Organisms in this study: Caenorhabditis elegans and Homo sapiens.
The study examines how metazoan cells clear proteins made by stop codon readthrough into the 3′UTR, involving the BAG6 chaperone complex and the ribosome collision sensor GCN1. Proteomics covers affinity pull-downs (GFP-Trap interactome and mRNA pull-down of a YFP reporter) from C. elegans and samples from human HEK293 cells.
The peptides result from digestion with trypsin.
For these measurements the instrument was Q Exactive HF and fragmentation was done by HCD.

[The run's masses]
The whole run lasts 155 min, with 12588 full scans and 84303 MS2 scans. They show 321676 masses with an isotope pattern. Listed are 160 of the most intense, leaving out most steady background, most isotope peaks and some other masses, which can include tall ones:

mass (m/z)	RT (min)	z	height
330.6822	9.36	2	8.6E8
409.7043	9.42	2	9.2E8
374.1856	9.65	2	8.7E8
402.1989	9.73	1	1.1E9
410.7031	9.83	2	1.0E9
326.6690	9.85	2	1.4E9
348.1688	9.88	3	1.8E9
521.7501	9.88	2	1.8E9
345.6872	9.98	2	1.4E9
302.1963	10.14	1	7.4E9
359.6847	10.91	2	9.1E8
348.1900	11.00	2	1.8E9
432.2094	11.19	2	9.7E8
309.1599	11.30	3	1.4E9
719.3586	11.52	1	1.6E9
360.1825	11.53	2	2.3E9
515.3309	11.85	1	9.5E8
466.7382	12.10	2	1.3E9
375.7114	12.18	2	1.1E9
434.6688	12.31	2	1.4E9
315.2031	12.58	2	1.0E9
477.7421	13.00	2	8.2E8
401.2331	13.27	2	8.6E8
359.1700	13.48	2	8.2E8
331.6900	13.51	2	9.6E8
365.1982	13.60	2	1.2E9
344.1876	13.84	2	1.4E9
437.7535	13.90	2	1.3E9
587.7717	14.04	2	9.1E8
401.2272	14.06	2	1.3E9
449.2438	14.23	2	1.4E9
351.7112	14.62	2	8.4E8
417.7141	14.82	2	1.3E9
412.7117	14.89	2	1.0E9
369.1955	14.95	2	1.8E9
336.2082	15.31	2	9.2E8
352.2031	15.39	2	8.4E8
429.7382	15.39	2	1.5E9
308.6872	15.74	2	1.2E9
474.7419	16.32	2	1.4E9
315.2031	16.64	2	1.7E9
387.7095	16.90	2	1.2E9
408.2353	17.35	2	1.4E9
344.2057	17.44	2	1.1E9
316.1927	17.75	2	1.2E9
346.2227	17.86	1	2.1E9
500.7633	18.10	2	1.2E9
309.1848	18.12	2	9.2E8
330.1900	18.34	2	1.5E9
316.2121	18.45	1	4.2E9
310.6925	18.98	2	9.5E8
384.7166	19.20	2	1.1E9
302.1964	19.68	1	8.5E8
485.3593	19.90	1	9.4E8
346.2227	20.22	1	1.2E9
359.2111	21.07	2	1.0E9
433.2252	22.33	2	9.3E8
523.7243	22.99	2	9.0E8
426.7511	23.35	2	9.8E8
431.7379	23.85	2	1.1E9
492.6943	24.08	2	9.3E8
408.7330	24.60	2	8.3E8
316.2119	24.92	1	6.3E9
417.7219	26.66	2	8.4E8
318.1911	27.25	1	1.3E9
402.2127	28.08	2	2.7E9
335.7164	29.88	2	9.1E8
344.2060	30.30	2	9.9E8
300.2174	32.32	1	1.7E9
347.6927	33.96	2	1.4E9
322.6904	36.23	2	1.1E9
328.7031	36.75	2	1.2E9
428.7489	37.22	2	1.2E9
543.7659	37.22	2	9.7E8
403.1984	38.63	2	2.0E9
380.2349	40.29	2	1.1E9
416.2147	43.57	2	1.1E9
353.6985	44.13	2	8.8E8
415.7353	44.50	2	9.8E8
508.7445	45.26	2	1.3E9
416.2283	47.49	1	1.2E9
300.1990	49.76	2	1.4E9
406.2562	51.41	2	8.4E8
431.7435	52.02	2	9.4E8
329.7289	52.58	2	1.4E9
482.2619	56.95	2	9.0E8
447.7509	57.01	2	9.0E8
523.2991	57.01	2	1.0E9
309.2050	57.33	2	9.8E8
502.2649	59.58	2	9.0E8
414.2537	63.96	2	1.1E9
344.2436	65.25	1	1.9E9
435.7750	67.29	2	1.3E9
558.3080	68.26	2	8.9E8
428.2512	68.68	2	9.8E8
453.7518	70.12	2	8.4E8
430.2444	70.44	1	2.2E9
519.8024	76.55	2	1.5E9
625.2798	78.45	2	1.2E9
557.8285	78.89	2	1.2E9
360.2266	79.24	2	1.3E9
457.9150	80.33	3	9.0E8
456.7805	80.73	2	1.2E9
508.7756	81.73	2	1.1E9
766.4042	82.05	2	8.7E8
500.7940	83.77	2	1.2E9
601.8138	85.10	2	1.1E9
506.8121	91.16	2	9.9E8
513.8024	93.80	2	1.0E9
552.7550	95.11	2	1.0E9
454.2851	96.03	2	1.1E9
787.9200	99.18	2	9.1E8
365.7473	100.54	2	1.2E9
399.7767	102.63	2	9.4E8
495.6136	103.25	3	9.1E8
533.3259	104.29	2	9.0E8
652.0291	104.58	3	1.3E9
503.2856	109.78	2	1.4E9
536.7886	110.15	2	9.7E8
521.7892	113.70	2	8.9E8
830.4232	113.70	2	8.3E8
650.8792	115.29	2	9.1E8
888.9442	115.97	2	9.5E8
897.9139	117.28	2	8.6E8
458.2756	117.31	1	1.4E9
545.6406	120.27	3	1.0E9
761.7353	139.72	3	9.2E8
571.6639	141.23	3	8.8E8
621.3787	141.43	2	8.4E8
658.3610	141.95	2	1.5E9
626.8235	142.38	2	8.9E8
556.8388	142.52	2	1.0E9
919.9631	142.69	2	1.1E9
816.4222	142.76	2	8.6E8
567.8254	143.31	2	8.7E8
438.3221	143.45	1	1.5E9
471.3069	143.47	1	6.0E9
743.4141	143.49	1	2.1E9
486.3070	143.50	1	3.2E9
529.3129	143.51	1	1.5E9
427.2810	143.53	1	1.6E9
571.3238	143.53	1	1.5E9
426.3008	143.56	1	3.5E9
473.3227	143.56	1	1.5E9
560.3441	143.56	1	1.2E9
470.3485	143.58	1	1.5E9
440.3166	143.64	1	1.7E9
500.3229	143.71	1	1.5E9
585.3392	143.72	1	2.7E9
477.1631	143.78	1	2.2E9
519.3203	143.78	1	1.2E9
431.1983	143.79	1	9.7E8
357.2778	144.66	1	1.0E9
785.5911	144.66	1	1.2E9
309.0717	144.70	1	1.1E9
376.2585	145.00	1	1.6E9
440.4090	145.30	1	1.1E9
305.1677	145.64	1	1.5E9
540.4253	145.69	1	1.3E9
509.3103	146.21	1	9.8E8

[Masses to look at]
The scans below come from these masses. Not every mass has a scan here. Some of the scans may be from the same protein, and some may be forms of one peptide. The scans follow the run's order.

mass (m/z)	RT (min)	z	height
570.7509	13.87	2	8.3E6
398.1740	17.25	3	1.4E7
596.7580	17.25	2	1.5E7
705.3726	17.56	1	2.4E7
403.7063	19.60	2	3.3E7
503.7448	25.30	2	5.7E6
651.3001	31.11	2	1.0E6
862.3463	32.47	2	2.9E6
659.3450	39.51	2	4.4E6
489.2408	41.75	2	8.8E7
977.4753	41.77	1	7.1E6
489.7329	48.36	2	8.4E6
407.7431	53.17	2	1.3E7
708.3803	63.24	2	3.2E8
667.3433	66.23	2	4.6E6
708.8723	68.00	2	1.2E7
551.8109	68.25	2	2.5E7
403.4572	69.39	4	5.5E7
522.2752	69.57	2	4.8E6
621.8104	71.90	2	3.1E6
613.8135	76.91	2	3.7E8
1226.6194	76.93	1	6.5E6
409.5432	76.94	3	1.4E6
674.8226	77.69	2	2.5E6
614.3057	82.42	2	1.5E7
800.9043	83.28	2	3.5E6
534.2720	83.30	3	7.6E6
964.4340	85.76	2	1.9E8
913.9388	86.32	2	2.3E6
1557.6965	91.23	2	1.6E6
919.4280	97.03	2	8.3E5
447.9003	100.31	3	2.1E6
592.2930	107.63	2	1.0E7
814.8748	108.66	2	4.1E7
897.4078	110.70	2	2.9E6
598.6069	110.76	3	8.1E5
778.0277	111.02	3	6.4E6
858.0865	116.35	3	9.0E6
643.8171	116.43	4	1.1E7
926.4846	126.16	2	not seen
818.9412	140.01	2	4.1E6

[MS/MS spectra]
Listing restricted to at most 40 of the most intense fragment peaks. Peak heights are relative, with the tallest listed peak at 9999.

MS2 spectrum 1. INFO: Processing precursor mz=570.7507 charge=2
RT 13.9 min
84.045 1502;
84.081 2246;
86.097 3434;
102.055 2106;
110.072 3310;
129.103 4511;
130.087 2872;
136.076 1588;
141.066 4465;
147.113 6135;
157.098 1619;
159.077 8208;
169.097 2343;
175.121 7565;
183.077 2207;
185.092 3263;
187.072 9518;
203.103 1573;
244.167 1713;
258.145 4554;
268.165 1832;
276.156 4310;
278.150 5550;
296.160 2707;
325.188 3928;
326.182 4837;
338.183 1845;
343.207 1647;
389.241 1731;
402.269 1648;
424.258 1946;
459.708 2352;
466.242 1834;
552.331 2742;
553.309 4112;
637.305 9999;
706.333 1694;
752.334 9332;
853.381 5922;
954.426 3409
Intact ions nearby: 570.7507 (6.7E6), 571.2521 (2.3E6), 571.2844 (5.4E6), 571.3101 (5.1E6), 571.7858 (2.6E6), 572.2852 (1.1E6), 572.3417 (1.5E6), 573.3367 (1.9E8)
Fragment assignments:
ion	m/z
y1	175.121
y2	338.183
y3	466.242
y5	637.305
y6	752.334
y7	853.381
y8	954.426
b2	187.072
a2	159.077
imm(E-H2O)	84.045
imm(E)	102.055
imm(Y)	136.076
Call: GETTDGNQYR (near certain, 99%)
From: DUF19 domain-containing protein (nspg-6, Q20865)

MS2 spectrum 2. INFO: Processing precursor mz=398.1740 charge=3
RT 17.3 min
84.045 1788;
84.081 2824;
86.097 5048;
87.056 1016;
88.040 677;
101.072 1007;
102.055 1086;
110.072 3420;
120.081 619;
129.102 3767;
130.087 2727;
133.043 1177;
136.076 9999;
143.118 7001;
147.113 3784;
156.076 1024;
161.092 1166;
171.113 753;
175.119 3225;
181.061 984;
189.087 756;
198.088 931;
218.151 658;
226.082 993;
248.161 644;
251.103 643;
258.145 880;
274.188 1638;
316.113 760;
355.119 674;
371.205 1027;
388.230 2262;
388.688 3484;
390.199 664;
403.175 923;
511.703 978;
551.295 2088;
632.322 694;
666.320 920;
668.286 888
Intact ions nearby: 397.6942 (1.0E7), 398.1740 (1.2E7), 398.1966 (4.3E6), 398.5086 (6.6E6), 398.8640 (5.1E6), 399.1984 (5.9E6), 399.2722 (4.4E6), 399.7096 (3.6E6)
Fragment assignments:
ion	m/z
y1	147.113
y3	390.199
y5	668.286
y6++	403.175
y8++	511.703
b2	171.113
y1-H2O	129.102
y1-NH3	130.087
y2-H2O	258.145
a2	143.118
int C(cam)GH	355.119
imm(E-H2O)	84.045
imm(K-NH3)	84.081
imm(L/I)	86.097
imm(N)	87.056
imm(D)	88.040
imm(E)	102.055
imm(H)	110.072
imm(C(cam))	133.043
imm(Y)	136.076
Call: GLC(cam)GHYDNEK (near certain, 99%)
From: Vitellogenin-6 (vit-6, P18948)

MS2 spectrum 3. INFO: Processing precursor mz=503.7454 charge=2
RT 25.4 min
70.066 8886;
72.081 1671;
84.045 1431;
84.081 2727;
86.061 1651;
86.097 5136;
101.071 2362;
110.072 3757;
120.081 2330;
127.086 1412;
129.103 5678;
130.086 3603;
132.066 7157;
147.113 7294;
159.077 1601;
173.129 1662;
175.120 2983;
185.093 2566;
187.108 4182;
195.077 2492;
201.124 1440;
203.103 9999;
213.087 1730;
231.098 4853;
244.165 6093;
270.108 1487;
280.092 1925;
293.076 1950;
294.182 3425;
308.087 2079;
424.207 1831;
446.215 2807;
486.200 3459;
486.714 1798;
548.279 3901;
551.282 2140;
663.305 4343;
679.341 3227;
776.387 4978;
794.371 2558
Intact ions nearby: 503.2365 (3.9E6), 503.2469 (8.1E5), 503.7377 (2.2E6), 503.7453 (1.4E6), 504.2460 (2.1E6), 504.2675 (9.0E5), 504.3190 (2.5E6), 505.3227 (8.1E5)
Fragment assignments:
ion	m/z
y1	175.120
y5	663.305
y6	776.387
b2	231.098
b2-H2O	213.087
a2	203.103
imm(P)	70.066
imm(E-H2O)	84.045
imm(L/I)	86.097
imm(F)	120.081
Call: TEIEDFPR (toss-up, 45%); alternatively TEISQWDK (long shot, 15%); alternatively none of these (toss-up, 40%)
From: Beta-hexosaminidase subunit alpha (HEXA, P06865, Homo sapiens), if the peptide is right

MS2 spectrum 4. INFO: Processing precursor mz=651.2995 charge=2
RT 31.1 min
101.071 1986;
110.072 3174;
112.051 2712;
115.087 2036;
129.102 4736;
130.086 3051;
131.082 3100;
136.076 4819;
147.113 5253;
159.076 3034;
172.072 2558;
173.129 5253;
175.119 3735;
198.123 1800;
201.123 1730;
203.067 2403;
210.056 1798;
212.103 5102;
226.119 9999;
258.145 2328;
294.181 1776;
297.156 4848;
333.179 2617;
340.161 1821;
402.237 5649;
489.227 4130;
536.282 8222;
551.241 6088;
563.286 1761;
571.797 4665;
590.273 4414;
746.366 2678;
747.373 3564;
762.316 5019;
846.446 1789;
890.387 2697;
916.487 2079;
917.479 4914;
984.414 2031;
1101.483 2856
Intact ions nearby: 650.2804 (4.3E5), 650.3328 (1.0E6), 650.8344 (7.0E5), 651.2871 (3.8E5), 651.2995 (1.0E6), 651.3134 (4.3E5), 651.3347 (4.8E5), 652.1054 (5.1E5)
Fragment assignments:
ion	m/z
y1	175.119
y4	489.227
y5	590.273
y7	762.316
y8	890.387
y10	1101.483
y10++	551.241
b2	201.123
a2	173.129
int PNQ	340.161
imm(Q)	101.071
Call: SIPNQGDTPGC(cam)R (near certain, 99%)
From: Bromo domain-containing protein (pbrm-1, G5EEY5)

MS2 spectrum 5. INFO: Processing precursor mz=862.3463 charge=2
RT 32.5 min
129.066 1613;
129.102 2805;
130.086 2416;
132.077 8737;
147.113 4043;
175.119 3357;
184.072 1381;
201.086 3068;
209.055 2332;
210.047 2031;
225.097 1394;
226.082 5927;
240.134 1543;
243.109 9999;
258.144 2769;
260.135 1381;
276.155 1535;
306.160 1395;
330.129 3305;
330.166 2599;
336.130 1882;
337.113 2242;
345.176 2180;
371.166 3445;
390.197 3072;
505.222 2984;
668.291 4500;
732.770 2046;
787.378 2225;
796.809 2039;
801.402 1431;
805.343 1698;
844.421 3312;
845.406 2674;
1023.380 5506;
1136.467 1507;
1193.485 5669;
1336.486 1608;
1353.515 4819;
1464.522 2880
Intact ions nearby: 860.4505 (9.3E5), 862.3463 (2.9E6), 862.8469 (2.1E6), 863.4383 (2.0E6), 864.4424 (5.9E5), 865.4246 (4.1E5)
Fragment assignments: no ion series assigned
Call: unassigned

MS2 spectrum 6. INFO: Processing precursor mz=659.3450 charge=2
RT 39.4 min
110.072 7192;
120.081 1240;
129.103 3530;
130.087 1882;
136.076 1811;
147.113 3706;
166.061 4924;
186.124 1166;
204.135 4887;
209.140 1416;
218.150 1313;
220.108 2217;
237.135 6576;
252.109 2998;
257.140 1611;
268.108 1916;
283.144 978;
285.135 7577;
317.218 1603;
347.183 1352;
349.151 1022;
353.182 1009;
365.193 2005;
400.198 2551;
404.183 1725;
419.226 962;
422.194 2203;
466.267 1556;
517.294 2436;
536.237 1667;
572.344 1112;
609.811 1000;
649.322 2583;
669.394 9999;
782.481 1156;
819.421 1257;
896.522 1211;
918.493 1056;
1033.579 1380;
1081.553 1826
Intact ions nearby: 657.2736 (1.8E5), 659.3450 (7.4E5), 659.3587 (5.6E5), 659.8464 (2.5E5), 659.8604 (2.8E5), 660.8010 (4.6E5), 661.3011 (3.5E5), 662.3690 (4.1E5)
Fragment assignments:
ion	m/z
y1	147.113
y4	419.226
y8	819.421
y9	918.493
y10	1081.553
y11++	609.811
b2	237.135
b3	400.198
y1-H2O	129.103
y1-NH3	130.087
a2	209.140
imm(H)	110.072
imm(Y)	136.076
Call: VHYVGTLENGTK (near certain, 98%)
From: peptidylprolyl isomerase (fkb-6, O45418)
Apparently also in the isolation window: FHHNIPPSALGK (2+), giving y2 204.135, b2 285.135, y3 317.218, b3 422.194, b4 536.237, y6 572.344, b5 649.322, y7 669.394, y8 782.481, y9 896.522, y10 1033.579

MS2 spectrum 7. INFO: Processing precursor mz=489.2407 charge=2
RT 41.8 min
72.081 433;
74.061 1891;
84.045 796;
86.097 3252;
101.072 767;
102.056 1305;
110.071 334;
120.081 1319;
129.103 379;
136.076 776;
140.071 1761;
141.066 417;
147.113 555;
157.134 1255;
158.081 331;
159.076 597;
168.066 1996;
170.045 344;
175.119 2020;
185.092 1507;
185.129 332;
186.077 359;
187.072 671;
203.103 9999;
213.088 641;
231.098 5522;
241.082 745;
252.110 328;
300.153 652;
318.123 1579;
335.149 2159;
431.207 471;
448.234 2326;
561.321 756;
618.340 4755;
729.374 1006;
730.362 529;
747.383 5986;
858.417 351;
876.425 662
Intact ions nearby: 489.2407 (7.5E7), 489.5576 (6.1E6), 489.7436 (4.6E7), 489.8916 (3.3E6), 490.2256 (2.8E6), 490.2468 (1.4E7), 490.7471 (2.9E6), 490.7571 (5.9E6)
Fragment assignments:
ion	m/z
y1	175.119
y2	335.149
y3	448.234
y4	561.321
y5	618.340
y6	747.383
y7	876.425
b2	231.098
y2-NH3	318.123
y3-NH3	431.207
y6-H2O	729.374
y6-NH3	730.362
y7-H2O	858.417
b2-H2O	213.088
a1	74.061
a2	203.103
int EG-CO	159.076
int EG	187.072
imm(E-H2O)	84.045
imm(L/I)	86.097
imm(E)	102.056
Call: TEEGLIC(cam)R (near certain, 99%)
From: Vitellogenin-6 (vit-6, P18948)

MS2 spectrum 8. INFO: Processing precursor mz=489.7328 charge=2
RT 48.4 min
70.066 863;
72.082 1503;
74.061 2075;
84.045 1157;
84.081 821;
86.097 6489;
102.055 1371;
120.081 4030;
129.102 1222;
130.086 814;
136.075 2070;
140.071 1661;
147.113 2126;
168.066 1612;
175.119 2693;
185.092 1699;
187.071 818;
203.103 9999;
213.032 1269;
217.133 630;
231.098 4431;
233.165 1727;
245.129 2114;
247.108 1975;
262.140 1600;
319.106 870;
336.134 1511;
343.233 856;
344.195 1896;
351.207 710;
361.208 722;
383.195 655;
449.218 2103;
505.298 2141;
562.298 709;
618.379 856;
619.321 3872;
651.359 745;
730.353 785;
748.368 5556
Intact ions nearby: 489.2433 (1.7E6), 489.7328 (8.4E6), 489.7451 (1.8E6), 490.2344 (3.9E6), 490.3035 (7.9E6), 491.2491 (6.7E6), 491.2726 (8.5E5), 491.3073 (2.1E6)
Fragment assignments: no ion series assigned
Call: no reliable match

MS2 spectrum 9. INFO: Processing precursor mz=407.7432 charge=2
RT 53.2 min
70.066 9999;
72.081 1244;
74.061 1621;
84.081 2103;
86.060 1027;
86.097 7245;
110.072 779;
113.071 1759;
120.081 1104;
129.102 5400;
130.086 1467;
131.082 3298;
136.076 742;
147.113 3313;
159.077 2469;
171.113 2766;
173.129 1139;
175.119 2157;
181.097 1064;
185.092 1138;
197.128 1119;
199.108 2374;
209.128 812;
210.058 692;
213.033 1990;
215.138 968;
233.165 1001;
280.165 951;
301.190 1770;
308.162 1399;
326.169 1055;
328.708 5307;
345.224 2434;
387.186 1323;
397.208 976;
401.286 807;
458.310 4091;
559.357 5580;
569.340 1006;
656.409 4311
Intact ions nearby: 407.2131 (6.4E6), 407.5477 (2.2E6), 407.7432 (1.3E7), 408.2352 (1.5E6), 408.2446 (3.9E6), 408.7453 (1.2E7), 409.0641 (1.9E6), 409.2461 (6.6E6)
Fragment assignments:
ion	m/z
y1	175.119
y3	345.224
y4	458.310
y5	559.357
y6	656.409
y6++	328.708
b2	159.077
a2	131.082
int IG	171.113
int TP-H2O	181.097
int TI-H2O	197.128
int TP	199.108
int TI	215.138
imm(P)	70.066
imm(T)	74.061
imm(L/I)	86.097
Call: GTPTIGIR (near certain, 98%)
From: Saccharopine dehydrogenase (aass-1, U4PFH6)

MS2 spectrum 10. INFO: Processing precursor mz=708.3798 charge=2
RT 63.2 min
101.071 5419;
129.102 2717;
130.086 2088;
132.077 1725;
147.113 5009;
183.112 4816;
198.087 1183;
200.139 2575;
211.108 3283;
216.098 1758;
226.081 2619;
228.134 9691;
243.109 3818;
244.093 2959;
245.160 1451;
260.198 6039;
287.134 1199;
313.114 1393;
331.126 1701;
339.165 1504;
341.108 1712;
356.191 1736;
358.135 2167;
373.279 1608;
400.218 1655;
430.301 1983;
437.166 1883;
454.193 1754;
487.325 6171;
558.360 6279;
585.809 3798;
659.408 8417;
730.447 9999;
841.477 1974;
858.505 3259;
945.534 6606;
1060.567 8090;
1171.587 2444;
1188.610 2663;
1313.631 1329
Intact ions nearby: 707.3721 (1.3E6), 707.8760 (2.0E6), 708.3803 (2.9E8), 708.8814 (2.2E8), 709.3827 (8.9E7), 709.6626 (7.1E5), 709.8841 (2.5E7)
Fragment assignments:
ion	m/z
y1	147.113
y2	260.198
y3	373.279
y4	430.301
y5	487.325
y6	558.360
y7	659.408
y8	730.447
y9	858.505
y10	945.534
y11	1060.567
y12	1188.610
b2	228.134
b3	356.191
y1-H2O	129.102
y1-NH3	130.086
y9-NH3	841.477
y12-NH3	1171.587
y12-H2O++	585.809
b2-NH3	211.108
b3-NH3	339.165
b4-NH3	454.193
a2	200.139
int SQ-H2O	198.087
int SQ	216.098
int NQ	243.109
int QD	244.093
int SQA	287.134
int QDS-H2O	313.114
int QDS	331.126
int NQD	358.135
imm(Q)	101.071
Call: LNQDSQATAGGILK (near certain, 99%)
From: Phosphate carrier protein, mitochondrial (F01G4.6, P40614)

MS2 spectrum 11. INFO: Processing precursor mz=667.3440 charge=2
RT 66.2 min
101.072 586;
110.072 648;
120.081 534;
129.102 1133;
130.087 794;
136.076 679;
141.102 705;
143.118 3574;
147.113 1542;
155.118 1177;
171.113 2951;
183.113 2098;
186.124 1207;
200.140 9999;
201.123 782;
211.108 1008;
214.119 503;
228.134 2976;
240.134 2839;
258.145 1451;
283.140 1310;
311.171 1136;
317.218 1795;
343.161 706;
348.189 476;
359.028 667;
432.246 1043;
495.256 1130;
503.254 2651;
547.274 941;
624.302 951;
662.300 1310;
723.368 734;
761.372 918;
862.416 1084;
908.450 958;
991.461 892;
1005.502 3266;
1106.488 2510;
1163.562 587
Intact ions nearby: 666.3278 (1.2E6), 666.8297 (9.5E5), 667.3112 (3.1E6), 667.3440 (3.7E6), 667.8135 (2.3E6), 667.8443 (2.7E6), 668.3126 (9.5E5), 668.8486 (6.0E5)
Fragment assignments:
ion	m/z
y1	147.113
y4	348.189
y5	495.256
y6	624.302
y7	723.368
y9	908.450
y10	1005.502
y10++	503.254
y12	1163.562
b2	171.113
b3	258.145
y1-H2O	129.102
y1-NH3	130.087
y2-H2O	186.124
b3-H2O	240.134
b4-H2O	311.171
a2	143.118
int QV-CO	200.140
int QV	228.134
int PGQ	283.140
imm(Q)	101.072
imm(F)	120.081
Call: AVSAPGQVEFGSGK (near certain, 99%)
From: Phosphate carrier protein, mitochondrial (F01G4.6, P40614)

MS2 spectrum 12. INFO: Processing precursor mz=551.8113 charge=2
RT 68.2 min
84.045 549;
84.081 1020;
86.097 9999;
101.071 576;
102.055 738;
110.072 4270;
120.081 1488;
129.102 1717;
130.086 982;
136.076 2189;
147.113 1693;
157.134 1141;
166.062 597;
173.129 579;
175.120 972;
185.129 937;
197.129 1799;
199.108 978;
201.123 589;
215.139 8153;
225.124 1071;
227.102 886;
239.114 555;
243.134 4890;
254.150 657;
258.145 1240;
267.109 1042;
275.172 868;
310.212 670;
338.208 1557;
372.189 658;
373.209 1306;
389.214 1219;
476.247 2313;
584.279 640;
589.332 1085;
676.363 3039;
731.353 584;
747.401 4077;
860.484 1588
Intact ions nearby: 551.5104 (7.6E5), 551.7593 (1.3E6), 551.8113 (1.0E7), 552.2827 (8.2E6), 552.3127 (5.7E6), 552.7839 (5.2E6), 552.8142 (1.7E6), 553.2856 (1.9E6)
Fragment assignments:
ion	m/z
y1	147.113
y2	275.172
y3	389.214
y4	476.247
y5	589.332
y6	676.363
y7	747.401
y8	860.484
b2	243.134
y1-H2O	129.102
y1-NH3	130.086
y2-NH3	258.145
y3-NH3	372.189
b2-H2O	225.124
b3-H2O	338.208
a1	102.055
a2	215.139
int IA-CO	157.134
int SL-CO	173.129
int IA	185.129
int SL	201.123
imm(E-H2O)	84.045
imm(K-NH3)	84.081
imm(L/I)	86.097
imm(Q)	101.071
Call: ELIASLSNQK (near certain, 99%)
From: Saccharopine dehydrogenase (aass-1, U4PFH6)

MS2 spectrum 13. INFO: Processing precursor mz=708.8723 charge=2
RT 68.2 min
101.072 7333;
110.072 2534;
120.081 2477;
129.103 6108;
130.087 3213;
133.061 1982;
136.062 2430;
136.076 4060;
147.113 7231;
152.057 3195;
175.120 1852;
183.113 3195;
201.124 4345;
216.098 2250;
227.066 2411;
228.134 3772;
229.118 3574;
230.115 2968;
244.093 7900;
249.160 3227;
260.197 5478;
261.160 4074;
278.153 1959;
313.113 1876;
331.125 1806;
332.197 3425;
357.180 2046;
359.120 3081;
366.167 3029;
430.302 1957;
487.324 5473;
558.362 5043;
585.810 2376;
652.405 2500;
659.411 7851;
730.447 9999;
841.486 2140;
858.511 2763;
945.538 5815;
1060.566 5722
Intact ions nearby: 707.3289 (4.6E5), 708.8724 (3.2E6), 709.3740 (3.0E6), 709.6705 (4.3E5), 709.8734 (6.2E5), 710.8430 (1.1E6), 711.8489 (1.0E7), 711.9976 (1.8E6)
Against scan 10, the neutral mass is about 0.98 Da heavier. The peaks in common include that scan's y4, y5, y6, y7, y8, y9, y10 and y11. Shifted by that mass: that scan's b2 to 229.118, b3 to 357.180.
Fragment assignments:
ion	m/z
y1	147.113
y2	260.197
y4	430.302
y5	487.324
y6	558.362
y7	659.411
y8	730.447
y9	858.511
y10	945.538
y11	1060.566
b2	229.118
b3	357.180
y1-H2O	129.103
y1-NH3	130.087
y9-NH3	841.486
y12-H2O++	585.810
a2	201.124
int SQ	216.098
int GGI	228.134
int TAG	230.115
int N(deam)Q	244.093
int QDS-H2O	313.113
int QDS	331.125
int N(deam)QD	359.120
imm(Q)	101.072
Call: LN(deam)QDSQATAGGILK (very likely, 90%); alternatively LNQ(deam)DSQATAGGILK (long shot, 5%)
From: Phosphate carrier protein, mitochondrial (F01G4.6, P40614)

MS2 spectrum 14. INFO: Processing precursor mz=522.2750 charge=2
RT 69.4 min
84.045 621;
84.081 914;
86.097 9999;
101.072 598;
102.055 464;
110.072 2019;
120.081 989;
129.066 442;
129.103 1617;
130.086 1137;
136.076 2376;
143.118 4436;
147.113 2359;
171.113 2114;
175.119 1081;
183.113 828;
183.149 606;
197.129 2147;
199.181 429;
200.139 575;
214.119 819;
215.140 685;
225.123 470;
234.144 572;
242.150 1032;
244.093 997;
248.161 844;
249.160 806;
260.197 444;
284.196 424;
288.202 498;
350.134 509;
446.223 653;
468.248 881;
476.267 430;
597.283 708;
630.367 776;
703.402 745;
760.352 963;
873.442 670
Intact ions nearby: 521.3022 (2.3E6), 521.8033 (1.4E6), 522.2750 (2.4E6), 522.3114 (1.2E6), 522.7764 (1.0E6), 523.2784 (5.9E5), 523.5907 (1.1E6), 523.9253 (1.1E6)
Fragment assignments:
ion	m/z
y1	147.113
y2	248.161
y4	468.248
y5	597.283
y6	760.352
y7	873.442
b2	171.113
b3	284.196
y1-H2O	129.103
y1-NH3	130.086
a2	143.118
int YEG	350.134
imm(E-H2O)	84.045
imm(K-NH3)	84.081
imm(L/I)	86.097
imm(E)	102.055
imm(Y)	136.076
Call: GILYEGYTK (near certain, 99%)
From: CX domain-containing protein (C44C10.9, A4UVK2)

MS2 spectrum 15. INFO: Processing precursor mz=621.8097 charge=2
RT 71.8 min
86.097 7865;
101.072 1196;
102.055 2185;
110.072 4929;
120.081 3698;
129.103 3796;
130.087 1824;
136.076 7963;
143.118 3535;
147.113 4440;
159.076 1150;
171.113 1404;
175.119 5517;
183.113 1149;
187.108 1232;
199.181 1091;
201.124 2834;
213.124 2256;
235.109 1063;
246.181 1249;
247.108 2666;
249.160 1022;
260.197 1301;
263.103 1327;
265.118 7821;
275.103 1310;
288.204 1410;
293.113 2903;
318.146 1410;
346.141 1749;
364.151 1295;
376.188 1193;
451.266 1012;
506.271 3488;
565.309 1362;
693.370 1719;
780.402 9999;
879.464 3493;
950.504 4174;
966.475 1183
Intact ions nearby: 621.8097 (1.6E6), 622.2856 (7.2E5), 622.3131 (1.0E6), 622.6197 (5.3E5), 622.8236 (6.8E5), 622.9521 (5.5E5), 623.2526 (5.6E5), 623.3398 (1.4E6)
Fragment assignments:
ion	m/z
y1	175.119
y2	288.204
y3	451.266
y4	565.309
y5	693.370
y6	780.402
y7	879.464
y8	950.504
b2	293.113
b3	364.151
b2-H2O	275.103
b3-H2O	346.141
a1	102.055
a2	265.118
int AV-CO	143.118
int AV	171.113
int VS	187.108
int YA	235.109
imm(L/I)	86.097
imm(Q)	101.072
imm(Y)	136.076
Call: EYAVSQNYLR (near certain, 99%)
From: CX domain-containing protein (C44C10.9, A4UVK2)

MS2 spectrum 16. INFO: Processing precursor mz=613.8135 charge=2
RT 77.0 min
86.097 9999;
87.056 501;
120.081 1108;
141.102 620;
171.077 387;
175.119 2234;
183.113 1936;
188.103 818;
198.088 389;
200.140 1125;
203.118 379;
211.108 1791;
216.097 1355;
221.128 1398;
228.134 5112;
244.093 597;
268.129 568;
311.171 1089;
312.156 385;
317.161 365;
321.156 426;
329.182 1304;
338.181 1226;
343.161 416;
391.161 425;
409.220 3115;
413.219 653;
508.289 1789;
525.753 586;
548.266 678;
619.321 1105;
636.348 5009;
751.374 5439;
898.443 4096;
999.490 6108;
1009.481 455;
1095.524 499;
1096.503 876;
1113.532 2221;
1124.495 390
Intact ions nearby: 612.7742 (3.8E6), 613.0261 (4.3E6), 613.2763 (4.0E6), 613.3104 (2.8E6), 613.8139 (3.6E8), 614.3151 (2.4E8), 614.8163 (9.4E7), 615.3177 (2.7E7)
Fragment assignments:
ion	m/z
y1	175.119
y2	338.181
y3	409.220
y4	508.289
y5	636.348
y6	751.374
y7	898.443
y8	999.490
y9	1113.532
b2	228.134
b3	329.182
y2-NH3	321.156
y5-NH3	619.321
y9-H2O	1095.524
y9-NH3	1096.503
y9-H2O++	548.266
b2-NH3	211.108
b3-H2O	311.171
b3-NH3	312.156
a2	200.140
int NT-CO	188.103
int NT-H2O	198.088
int NT	216.097
int DQ	244.093
int DQV	343.161
int FDQ	391.161
imm(L/I)	86.097
imm(N)	87.056
imm(F)	120.081
Call: INTFDQVAYR (near certain, 99%)
From: Vitellogenin-6 (vit-6, P18948)

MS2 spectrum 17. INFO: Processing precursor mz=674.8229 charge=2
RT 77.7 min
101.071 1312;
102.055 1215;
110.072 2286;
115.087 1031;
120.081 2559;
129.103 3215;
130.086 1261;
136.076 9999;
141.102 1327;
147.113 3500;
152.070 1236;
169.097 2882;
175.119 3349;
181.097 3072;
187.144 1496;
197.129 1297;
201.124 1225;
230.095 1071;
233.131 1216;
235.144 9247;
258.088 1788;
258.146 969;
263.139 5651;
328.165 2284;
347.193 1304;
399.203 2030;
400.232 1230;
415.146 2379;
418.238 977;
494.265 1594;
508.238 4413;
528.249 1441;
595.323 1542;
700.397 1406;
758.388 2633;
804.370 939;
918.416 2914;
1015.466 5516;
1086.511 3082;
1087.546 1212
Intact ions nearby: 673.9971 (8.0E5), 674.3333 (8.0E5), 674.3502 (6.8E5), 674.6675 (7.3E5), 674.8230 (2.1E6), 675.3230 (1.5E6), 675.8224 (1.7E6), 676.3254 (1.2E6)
Fragment assignments:
ion	m/z
y1	175.119
y5	595.323
y6	758.388
y7	918.416
y8	1015.466
y8++	508.238
y9	1086.511
b2	263.139
a2	235.144
int AP-CO	141.102
int AP	169.097
imm(Y)	136.076
Call: YVAPC(cam)YAYVSR (near certain, 99%)
From: Bromo domain-containing protein (pbrm-1, G5EEY5)

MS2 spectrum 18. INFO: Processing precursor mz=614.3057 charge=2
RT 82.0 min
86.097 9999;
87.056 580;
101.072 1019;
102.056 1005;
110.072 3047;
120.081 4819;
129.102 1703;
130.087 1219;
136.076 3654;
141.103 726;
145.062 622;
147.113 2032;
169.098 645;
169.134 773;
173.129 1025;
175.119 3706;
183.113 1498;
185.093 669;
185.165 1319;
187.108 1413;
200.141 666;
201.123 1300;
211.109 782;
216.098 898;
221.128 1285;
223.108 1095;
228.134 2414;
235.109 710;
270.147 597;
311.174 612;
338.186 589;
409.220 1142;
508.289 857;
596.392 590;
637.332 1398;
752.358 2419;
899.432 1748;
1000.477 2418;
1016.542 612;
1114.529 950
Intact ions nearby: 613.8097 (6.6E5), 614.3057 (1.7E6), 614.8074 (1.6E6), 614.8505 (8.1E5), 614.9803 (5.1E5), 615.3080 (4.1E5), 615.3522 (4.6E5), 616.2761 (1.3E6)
Compared with scan 16, this peptide measures about 0.98 Da heavier. Shared peaks include that scan's b2, y1, y2, y3 and y4. Shifted by that mass: that scan's y5 to 637.332, y6 to 752.358, y7 to 899.432, y8 to 1000.477, y9 to 1114.529.
Fragment assignments:
ion	m/z
y1	175.119
y2	338.186
y3	409.220
y4	508.289
y5	637.332
y6	752.358
y7	899.432
y8	1000.477
y9	1114.529
b2	228.134
b2-NH3	211.109
b3-H2O	311.174
a2	200.141
int NT	216.098
int AY	235.109
imm(L/I)	86.097
imm(N)	87.056
imm(F)	120.081
imm(Y)	136.076
Call: INTFDQ(deam)VAYR (near certain, 99%)
From: Vitellogenin-6 (vit-6, P18948)

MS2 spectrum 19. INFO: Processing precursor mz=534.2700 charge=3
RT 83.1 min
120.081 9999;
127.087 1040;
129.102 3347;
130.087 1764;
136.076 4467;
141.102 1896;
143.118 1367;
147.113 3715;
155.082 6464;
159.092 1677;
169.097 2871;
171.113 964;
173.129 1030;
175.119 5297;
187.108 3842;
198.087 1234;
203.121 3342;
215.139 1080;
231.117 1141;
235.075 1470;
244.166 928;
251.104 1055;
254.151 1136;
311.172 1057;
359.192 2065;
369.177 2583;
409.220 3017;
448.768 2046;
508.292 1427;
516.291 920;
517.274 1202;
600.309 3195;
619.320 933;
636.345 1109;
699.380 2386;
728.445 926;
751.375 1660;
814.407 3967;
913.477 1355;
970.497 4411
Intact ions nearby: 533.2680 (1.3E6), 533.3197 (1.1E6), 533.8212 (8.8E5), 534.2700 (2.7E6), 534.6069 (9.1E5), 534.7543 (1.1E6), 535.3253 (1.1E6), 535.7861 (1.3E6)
Fragment assignments:
ion	m/z
y1	175.119
y3	409.220
y4	508.292
y5	636.345
y6	751.375
y5-NH3	619.320
imm(F)	120.081
imm(Y)	136.076
Call: STK(cm)INTFDQVAYR (long shot, 35%); alternatively none of these (likely, 65%)
From: Vitellogenin-6 (vit-6, P18948), if the peptide is right

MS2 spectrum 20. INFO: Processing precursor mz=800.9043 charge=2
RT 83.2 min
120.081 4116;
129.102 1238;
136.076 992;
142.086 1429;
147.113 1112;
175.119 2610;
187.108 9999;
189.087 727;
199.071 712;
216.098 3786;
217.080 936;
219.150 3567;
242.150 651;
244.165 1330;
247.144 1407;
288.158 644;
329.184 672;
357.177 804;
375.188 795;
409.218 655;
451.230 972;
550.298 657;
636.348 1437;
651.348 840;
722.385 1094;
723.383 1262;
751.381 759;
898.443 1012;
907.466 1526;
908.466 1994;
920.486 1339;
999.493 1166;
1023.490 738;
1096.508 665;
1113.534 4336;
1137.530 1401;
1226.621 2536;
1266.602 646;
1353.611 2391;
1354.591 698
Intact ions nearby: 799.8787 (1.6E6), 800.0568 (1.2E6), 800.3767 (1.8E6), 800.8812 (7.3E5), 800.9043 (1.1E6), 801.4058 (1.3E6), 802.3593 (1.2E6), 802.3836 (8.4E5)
Compared with scan 16, this peptide measures about 374.18 Da heavier. Shared peaks include scan 16's y1, y3, y5, y6, y7, y8 and y9.
Fragment assignments:
ion	m/z
y1	175.119
y3	409.218
y5	636.348
y6	751.381
y7	898.443
y8	999.493
y9	1113.534
y10	1226.621
b2	189.087
b3	375.188
y9-NH3	1096.508
b3-H2O	357.177
int INT	329.184
imm(F)	120.081
imm(Y)	136.076
Call: STK(cm)INTFDQVAYR (likely, 75%); alternatively none of these (long shot, 25%)
From: Vitellogenin-6 (vit-6, P18948), if the peptide is right

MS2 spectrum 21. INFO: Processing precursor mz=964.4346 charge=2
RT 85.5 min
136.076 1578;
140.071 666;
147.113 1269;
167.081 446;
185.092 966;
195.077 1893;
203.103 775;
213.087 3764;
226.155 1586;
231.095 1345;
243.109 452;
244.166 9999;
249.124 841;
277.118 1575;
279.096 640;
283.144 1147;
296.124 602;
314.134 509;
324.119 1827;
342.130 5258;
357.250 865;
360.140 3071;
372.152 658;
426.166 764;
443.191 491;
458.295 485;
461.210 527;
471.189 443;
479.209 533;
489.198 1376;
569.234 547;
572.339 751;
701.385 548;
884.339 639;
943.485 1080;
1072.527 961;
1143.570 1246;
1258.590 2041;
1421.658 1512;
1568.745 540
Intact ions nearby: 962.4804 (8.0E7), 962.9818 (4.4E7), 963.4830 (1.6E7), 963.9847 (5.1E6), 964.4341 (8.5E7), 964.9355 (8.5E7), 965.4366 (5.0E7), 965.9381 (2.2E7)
Fragment assignments:
ion	m/z
y1	147.113
y2	244.166
y3	357.250
y4	458.295
y5	572.339
y6	701.385
y8	943.485
y9	1072.527
y10	1143.570
y11	1258.590
y12	1421.658
b2	231.095
b3	360.140
y2-H2O	226.155
b2-H2O	213.087
b3-H2O	342.130
b4-H2O	489.198
a2	203.103
int NQ	243.109
int EF-CO	249.124
int EF	277.118
int YD	279.096
int ENQ	372.152
int FYD	426.166
int AENQ	443.191
imm(Y)	136.076
Call: ETEFYDAENQENTIPK (near certain, 99%)
From: Vitellogenin-6 (vit-6, P18948)

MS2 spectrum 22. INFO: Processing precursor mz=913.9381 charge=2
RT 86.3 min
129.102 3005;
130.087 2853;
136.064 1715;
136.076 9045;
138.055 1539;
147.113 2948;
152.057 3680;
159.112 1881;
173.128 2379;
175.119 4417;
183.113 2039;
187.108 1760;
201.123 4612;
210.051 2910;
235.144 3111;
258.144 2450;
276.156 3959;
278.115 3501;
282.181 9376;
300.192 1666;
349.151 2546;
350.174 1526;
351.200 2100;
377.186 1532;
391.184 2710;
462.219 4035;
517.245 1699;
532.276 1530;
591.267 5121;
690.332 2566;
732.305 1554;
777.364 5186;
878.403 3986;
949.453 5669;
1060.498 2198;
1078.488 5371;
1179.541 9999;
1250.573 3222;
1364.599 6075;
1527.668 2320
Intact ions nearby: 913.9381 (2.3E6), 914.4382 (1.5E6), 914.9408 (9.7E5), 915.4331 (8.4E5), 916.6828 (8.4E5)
Fragment assignments:
ion	m/z
y1	147.113
y2	276.156
y3	391.184
y4	462.219
y5	591.267
y6	690.332
y7	777.364
y8	878.403
y10	1078.488
y11	1179.541
y12	1250.573
y14	1527.668
b2	201.123
b3	300.192
b9	949.453
y1-H2O	129.102
y1-NH3	130.087
y2-H2O	258.144
b2-H2O	183.113
b3-H2O	282.181
a2	173.128
int SV-CO	159.112
int SV	187.108
int YN	278.115
int YNA	349.151
int SVY	350.174
imm(Y)	136.076
Call: LSVYNATEATSVEADEK (near certain, 99%)
From: K+/Cl-Cotransporter (kcc-2, H2KZC3)

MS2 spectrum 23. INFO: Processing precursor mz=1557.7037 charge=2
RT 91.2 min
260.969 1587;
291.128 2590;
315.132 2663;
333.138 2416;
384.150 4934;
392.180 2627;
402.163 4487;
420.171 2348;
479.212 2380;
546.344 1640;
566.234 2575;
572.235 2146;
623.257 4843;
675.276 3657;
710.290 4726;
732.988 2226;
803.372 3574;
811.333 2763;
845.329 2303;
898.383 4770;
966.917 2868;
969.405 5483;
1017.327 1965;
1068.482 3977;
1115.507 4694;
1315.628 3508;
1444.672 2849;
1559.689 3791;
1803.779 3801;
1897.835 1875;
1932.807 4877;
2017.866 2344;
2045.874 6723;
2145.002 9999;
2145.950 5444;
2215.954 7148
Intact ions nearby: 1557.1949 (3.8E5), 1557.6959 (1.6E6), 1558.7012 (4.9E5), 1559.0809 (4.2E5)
Fragment assignments:
ion	m/z
y3	291.128
y4	392.180
y5	479.212
y6	566.234
y7	623.257
y8	710.290
y9	811.333
y10	898.383
y11	969.405
y12	1068.482
y19	1897.835
b6	675.276
b7	803.372
b10	1115.507
b12	1315.628
b13	1444.672
b14	1559.689
b16	1803.779
b17	1932.807
b17++	966.917
b18	2045.874
b19	2145.002
b20	2215.954
int STSG	333.138
Call: ISTEEDKPTNTVEDEDEIVASTSGSSTSNA selected as M+1 (near certain, 99%)
From: peptidylprolyl isomerase (fkb-6, O45418)

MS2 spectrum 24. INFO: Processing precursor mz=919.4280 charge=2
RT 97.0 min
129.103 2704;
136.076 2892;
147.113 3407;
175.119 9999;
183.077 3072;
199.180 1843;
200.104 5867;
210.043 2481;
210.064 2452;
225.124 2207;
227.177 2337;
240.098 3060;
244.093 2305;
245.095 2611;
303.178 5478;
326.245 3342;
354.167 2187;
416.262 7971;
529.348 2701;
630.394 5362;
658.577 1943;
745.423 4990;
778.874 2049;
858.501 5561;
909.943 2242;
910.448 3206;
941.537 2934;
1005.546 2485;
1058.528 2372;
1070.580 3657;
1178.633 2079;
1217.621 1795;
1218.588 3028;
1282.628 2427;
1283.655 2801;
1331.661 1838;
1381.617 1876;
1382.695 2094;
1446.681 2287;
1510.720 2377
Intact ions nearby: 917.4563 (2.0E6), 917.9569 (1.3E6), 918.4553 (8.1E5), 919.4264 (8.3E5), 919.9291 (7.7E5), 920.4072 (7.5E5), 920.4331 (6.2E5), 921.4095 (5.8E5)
Fragment assignments:
ion	m/z
y1	175.119
y2	303.178
y3	416.262
y4	529.348
y5	630.394
y6	745.423
y7	858.501
y8	1005.546
b2	200.104
y8-CH4SO	941.537
y9-CH4SO	1070.580
y10-CH4SO	1217.621
y11-CH4SO	1331.661
b2-NH3	183.077
int IL-CO	199.180
int IL	227.177
int QD	244.093
Call: AQQDNM(ox)EM(ox)LDTILQR (near certain, 99%)
From: Saccharopine dehydrogenase (aass-1, U4PFH6)

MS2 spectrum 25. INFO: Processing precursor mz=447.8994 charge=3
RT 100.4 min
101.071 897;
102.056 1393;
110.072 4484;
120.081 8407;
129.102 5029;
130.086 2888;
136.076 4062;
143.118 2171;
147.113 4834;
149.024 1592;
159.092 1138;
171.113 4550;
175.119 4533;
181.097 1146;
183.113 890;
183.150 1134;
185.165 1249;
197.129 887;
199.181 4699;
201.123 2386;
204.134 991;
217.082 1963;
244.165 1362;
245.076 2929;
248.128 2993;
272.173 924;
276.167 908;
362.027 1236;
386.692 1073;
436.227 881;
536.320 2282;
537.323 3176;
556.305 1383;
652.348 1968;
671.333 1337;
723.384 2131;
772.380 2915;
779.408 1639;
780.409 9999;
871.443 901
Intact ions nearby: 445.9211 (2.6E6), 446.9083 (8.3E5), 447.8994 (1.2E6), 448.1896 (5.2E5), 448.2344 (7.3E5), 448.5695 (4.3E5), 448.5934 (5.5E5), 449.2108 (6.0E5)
Fragment assignments:
ion	m/z
y1	175.119
y4	556.305
y5	671.333
y6	772.380
y6++	386.692
y7	871.443
y7++	436.227
a2	199.181
imm(E)	102.056
imm(H)	110.072
Call: LLDEVTDMHLR (near certain, 99%)
From: RNA-directed DNA polymerase (Q17329)

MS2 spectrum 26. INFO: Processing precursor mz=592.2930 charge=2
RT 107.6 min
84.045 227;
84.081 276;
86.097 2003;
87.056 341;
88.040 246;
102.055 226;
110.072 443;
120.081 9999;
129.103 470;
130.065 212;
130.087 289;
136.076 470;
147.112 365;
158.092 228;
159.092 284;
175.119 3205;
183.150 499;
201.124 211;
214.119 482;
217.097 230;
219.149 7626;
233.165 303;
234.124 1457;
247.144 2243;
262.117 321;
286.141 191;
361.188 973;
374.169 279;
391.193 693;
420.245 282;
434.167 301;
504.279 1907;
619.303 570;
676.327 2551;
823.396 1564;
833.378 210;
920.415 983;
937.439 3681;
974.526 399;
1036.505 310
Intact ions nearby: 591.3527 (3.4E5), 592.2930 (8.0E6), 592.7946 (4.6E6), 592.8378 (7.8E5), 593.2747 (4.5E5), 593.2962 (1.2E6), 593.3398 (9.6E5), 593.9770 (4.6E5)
Fragment assignments:
ion	m/z
y1	175.119
y3	391.193
y4	504.279
y5	619.303
y6	676.327
y7	823.396
y8	937.439
y9	1036.505
b2	247.144
b3	361.188
y1-NH3	158.092
y3-NH3	374.169
y8-NH3	920.415
a2	219.149
int VN	214.119
int NF-CO	234.124
int NF	262.117
int GDI	286.141
int NFGD	434.167
imm(L/I)	86.097
imm(N)	87.056
imm(D)	88.040
imm(F)	120.081
Call: FVNFGDITDR (near certain, 99%)
From: Polypeptide N-acetylgalactosaminyltransferase 4 (gly-4, Q8I136)

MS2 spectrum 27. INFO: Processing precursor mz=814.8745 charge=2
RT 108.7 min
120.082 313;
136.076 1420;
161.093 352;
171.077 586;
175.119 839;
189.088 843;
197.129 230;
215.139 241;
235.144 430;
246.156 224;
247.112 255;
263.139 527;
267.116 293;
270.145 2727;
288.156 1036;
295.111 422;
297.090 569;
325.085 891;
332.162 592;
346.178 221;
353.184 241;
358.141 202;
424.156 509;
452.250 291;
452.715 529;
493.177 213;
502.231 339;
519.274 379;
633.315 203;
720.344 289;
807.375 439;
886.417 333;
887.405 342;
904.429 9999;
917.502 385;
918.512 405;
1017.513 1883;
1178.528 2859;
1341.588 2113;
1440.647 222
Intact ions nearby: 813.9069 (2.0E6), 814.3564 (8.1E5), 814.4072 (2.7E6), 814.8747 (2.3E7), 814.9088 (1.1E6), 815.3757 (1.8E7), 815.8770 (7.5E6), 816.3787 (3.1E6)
Fragment assignments: no ion series assigned
Call: none found

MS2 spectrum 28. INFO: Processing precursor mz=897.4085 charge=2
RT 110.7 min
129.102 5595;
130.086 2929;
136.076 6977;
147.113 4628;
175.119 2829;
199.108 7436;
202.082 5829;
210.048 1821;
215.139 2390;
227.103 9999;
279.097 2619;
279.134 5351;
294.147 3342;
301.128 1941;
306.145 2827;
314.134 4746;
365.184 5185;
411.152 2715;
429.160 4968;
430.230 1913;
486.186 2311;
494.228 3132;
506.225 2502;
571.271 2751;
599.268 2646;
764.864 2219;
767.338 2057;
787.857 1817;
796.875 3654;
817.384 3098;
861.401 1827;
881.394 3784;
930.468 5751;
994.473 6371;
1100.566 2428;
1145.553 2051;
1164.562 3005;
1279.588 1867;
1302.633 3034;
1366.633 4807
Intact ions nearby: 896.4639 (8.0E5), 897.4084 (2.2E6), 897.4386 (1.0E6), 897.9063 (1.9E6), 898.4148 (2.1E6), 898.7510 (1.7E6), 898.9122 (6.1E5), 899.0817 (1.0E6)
Fragment assignments:
ion	m/z
y1	147.113
y2	294.147
y3	365.184
y4	494.228
y6	767.338
y7	881.394
y8	994.473
y10	1164.562
y11	1279.588
y12	1366.633
y14++	796.875
b2	202.082
y1-H2O	129.102
y1-NH3	130.086
y4-CH4SO	430.230
y7-CH4SO	817.384
y8-CH4SO	930.468
y12-CH4SO	1302.633
y14-CH4SO++	764.864
y14-H2O++	787.857
b4-NH3	411.152
int PES	314.134
int PESD	429.160
int PESDG	486.186
int PESDGI	599.268
Call: SNPESDGILNC(cam)LEAM(ox)K (near certain, 99%)
From: ER membrane protein complex subunit 2 (emc-2, O76630)

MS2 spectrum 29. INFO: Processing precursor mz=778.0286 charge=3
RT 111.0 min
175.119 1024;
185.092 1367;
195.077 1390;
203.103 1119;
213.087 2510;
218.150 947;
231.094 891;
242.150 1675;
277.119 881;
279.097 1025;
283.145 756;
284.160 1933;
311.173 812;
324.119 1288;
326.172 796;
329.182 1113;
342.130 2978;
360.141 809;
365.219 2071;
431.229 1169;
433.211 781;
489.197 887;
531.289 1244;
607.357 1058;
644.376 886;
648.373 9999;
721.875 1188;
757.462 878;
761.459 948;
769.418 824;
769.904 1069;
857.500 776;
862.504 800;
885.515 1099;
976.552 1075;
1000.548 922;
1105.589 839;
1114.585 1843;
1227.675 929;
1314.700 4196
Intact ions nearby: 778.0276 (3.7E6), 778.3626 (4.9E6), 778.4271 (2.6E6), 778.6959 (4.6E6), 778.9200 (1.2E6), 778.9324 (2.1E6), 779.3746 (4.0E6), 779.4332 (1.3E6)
Against scan 21, the neutral mass is about 404.21 Da heavier. Shared peaks include scan 21's b3. Moved by the same mass: that scan's y2 to 648.373 (y5 here), y3 to 761.459 (y6 here), y4 to 862.504 (y7 here), y5 to 976.552 (y8 here), y6 to 1105.589 (y9 here).
Fragment assignments:
ion	m/z
y2	218.150
y3	365.219
y5	648.373
y6	761.459
y7	862.504
y8	976.552
y9	1105.589
b3	360.141
b2-H2O	213.087
b3-H2O	342.130
b4-H2O	489.197
a2	203.103
int EF	277.119
int YD	279.097
int PK(cm)	284.160
int NTI-H2O	311.173
int NTI	329.182
int PK(cm)F	431.229
Call: ETEFYDAENQENTIPK(cm)FAK (likely, 75%); alternatively none of these (long shot, 25%)
From: Vitellogenin-6 (vit-6, P18948), if the peptide is right

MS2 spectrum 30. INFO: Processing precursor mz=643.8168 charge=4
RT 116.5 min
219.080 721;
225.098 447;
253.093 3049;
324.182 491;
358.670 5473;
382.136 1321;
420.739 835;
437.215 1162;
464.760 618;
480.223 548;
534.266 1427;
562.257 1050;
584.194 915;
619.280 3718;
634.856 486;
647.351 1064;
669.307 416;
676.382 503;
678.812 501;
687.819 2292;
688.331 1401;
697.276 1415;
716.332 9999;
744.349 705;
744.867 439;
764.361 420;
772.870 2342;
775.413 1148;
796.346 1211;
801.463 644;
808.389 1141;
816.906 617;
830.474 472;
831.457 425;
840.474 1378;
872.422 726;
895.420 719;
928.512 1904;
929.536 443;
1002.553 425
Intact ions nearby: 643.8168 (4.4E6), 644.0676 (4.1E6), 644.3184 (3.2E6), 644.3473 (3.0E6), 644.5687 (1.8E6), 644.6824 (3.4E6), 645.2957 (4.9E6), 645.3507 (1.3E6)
Fragment assignments:
ion	m/z
y5	562.257
y6	619.280
y7	716.332
y7++	358.670
b2	253.093
b3	382.136
b5	584.194
b6	697.276
b7	796.346
b8	895.420
b12++	687.819
b14++	772.870
b15++	808.389
b16++	872.422
y11-H2O++	534.266
b12-H2O++	678.812
b14-NH3++	764.361
a2	225.098
int LNHD	480.223
Call: DHESDLVVLNHDIGAQLPGGNSER (near certain, 99%)
From: Saccharopine dehydrogenase (aass-1, U4PFH6)

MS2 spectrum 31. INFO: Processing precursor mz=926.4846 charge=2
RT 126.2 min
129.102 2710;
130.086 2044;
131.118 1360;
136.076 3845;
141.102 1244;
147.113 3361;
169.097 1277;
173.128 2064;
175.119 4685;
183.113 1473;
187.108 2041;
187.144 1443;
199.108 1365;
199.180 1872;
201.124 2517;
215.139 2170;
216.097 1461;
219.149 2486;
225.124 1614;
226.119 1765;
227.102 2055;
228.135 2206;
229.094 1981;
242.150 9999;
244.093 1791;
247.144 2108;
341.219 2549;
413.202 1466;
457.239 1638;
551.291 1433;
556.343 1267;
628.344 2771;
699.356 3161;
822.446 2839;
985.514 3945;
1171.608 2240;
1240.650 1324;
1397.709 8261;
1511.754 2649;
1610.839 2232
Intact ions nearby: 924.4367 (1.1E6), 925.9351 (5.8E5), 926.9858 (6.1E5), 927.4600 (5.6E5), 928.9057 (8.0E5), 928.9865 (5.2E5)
Fragment assignments:
ion	m/z
y1	175.119
y5	551.291
y8	822.446
y9	985.514
y10	1171.608
y12	1397.709
y12++	699.356
y13	1511.754
y14	1610.839
b2	242.150
b3	341.219
b2-NH3	225.124
int PE-CO	199.108
int PE	227.102
int QV	228.135
int PEK(cm)	413.202
imm(Y)	136.076
Call: IQVNPEK(cm)YTGIATGFR (likely, 75%); alternatively none of these (long shot, 25%)
From: Phosphate carrier protein, mitochondrial (F01G4.6, P40614), if the peptide is right

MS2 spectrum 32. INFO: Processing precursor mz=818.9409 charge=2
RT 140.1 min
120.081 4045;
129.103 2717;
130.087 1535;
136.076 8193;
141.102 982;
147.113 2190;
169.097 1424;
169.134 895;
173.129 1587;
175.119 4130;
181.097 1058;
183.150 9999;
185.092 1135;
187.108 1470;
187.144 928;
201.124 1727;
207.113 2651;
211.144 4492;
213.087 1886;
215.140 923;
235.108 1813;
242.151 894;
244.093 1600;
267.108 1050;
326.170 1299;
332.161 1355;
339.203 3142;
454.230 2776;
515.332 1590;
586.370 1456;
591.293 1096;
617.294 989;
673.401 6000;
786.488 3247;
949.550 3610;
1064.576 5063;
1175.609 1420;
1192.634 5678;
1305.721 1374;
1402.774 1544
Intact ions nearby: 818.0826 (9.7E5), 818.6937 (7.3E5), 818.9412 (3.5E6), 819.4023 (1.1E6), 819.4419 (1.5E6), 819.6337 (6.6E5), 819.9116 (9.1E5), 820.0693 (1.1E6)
Fragment assignments:
ion	m/z
y1	175.119
y5	515.332
y6	586.370
y7	673.401
y8	786.488
y9	949.550
y10	1064.576
y11	1192.634
y12	1305.721
y13	1402.774
b2	235.108
b3	332.161
y11-NH3	1175.609
a2	207.113
int IS-CO	173.129
int PI-CO	183.150
int IS	201.124
int PI	211.144
int IQ	242.151
int QD	244.093
int PIQ	339.203
int PIQD	454.230
int PIQDY	617.294
imm(Y)	136.076
Call: AYPIQDYISAGAIVR (near certain, 99%)
From: Saccharopine dehydrogenase (aass-1, U4PFH6)

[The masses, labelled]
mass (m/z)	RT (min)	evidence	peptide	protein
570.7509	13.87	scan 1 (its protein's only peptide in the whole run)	GETTDGNQYR	nspg-6 (rests on one peptide)
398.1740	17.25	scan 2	GLC(cam)GHYDNEK	vit-6
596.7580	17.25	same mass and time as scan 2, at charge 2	GLC(cam)GHYDNEK	vit-6
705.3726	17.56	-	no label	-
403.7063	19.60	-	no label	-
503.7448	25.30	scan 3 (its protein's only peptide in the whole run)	TEIEDFPR (only a guess)	HEXA, if the peptide is right (rests on one peptide)
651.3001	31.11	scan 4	SIPNQGDTPGC(cam)R	pbrm-1
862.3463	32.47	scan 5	no label	-
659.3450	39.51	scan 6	VHYVGTLENGTK	fkb-6
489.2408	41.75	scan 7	TEEGLIC(cam)R	vit-6
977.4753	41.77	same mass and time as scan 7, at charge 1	TEEGLIC(cam)R	vit-6
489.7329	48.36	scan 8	no label	-
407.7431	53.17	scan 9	GTPTIGIR	aass-1
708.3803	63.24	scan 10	LNQDSQATAGGILK	F01G4.6
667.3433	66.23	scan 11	AVSAPGQVEFGSGK	F01G4.6
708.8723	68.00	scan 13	LN(deam)QDSQATAGGILK (site uncertain)	F01G4.6
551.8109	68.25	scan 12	ELIASLSNQK	aass-1
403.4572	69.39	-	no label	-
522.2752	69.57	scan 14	GILYEGYTK	C44C10.9
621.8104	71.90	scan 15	EYAVSQNYLR	C44C10.9
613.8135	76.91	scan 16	INTFDQVAYR	vit-6
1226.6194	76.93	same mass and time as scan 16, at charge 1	INTFDQVAYR	vit-6
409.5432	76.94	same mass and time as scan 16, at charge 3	INTFDQVAYR	vit-6
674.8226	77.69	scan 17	YVAPC(cam)YAYVSR	pbrm-1
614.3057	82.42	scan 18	INTFDQ(deam)VAYR	vit-6
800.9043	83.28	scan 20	STK(cm)INTFDQVAYR (uncertain)	vit-6, if the peptide is right
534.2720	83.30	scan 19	STK(cm)INTFDQVAYR (only a guess)	vit-6, if the peptide is right
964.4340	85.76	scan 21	ETEFYDAENQENTIPK	vit-6
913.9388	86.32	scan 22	LSVYNATEATSVEADEK	kcc-2
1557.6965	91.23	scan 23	ISTEEDKPTNTVEDEDEIVASTSGSSTSNA selected as M+1	fkb-6
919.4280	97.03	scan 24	AQQDNM(ox)EM(ox)LDTILQR	aass-1
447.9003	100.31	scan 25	LLDEVTDMHLR	RNA-directed DNA polymerase (Q17329)
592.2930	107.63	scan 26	FVNFGDITDR	gly-4
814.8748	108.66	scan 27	no label	-
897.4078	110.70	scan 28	SNPESDGILNC(cam)LEAM(ox)K	emc-2
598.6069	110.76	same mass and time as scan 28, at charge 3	SNPESDGILNC(cam)LEAM(ox)K	emc-2
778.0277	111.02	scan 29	ETEFYDAENQENTIPK(cm)FAK (uncertain)	vit-6, if the peptide is right
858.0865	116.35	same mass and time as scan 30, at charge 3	DHESDLVVLNHDIGAQLPGGNSER	aass-1
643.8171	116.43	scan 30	DHESDLVVLNHDIGAQLPGGNSER	aass-1
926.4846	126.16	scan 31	IQVNPEK(cm)YTGIATGFR (uncertain)	F01G4.6, if the peptide is right
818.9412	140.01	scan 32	AYPIQDYISAGAIVR	aass-1

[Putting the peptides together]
- Scans 2, 7, 16, 18 and 21: 4 peptides of Vitellogenin-6 (vit-6, P18948). These scans cover residues 1349-1358, 1411-1418 and 1477-1502 of its 1651 residues. Scans 19, 20 and 29 may belong here too.
- Scans 4 and 17: 2 peptides of Bromo domain-containing protein (pbrm-1, G5EEY5). These scans cover residues 996-1006 and 1619-1630 of its 1883 residues.
- Scans 6 and 23: 2 peptides of peptidylprolyl isomerase (fkb-6, O45418). These scans cover residues 38-49 and 402-431 of its 431 residues.
- Scans 9, 12, 24, 30 and 32: 5 peptides of Saccharopine dehydrogenase (aass-1, U4PFH6). These scans cover residues 28-35, 72-86, 121-135, 791-800 and 857-880 of its 952 residues.
- Scans 10, 11 and 13: 2 peptides of Phosphate carrier protein, mitochondrial (F01G4.6, P40614). These scans cover residues 28-41 and 269-282 of its 340 residues. Scan 31 may belong here too.
- Scans 14 and 15: 2 peptides of CX domain-containing protein (C44C10.9, A4UVK2). These scans cover residues 11-19 and 180-189 of its 234 residues.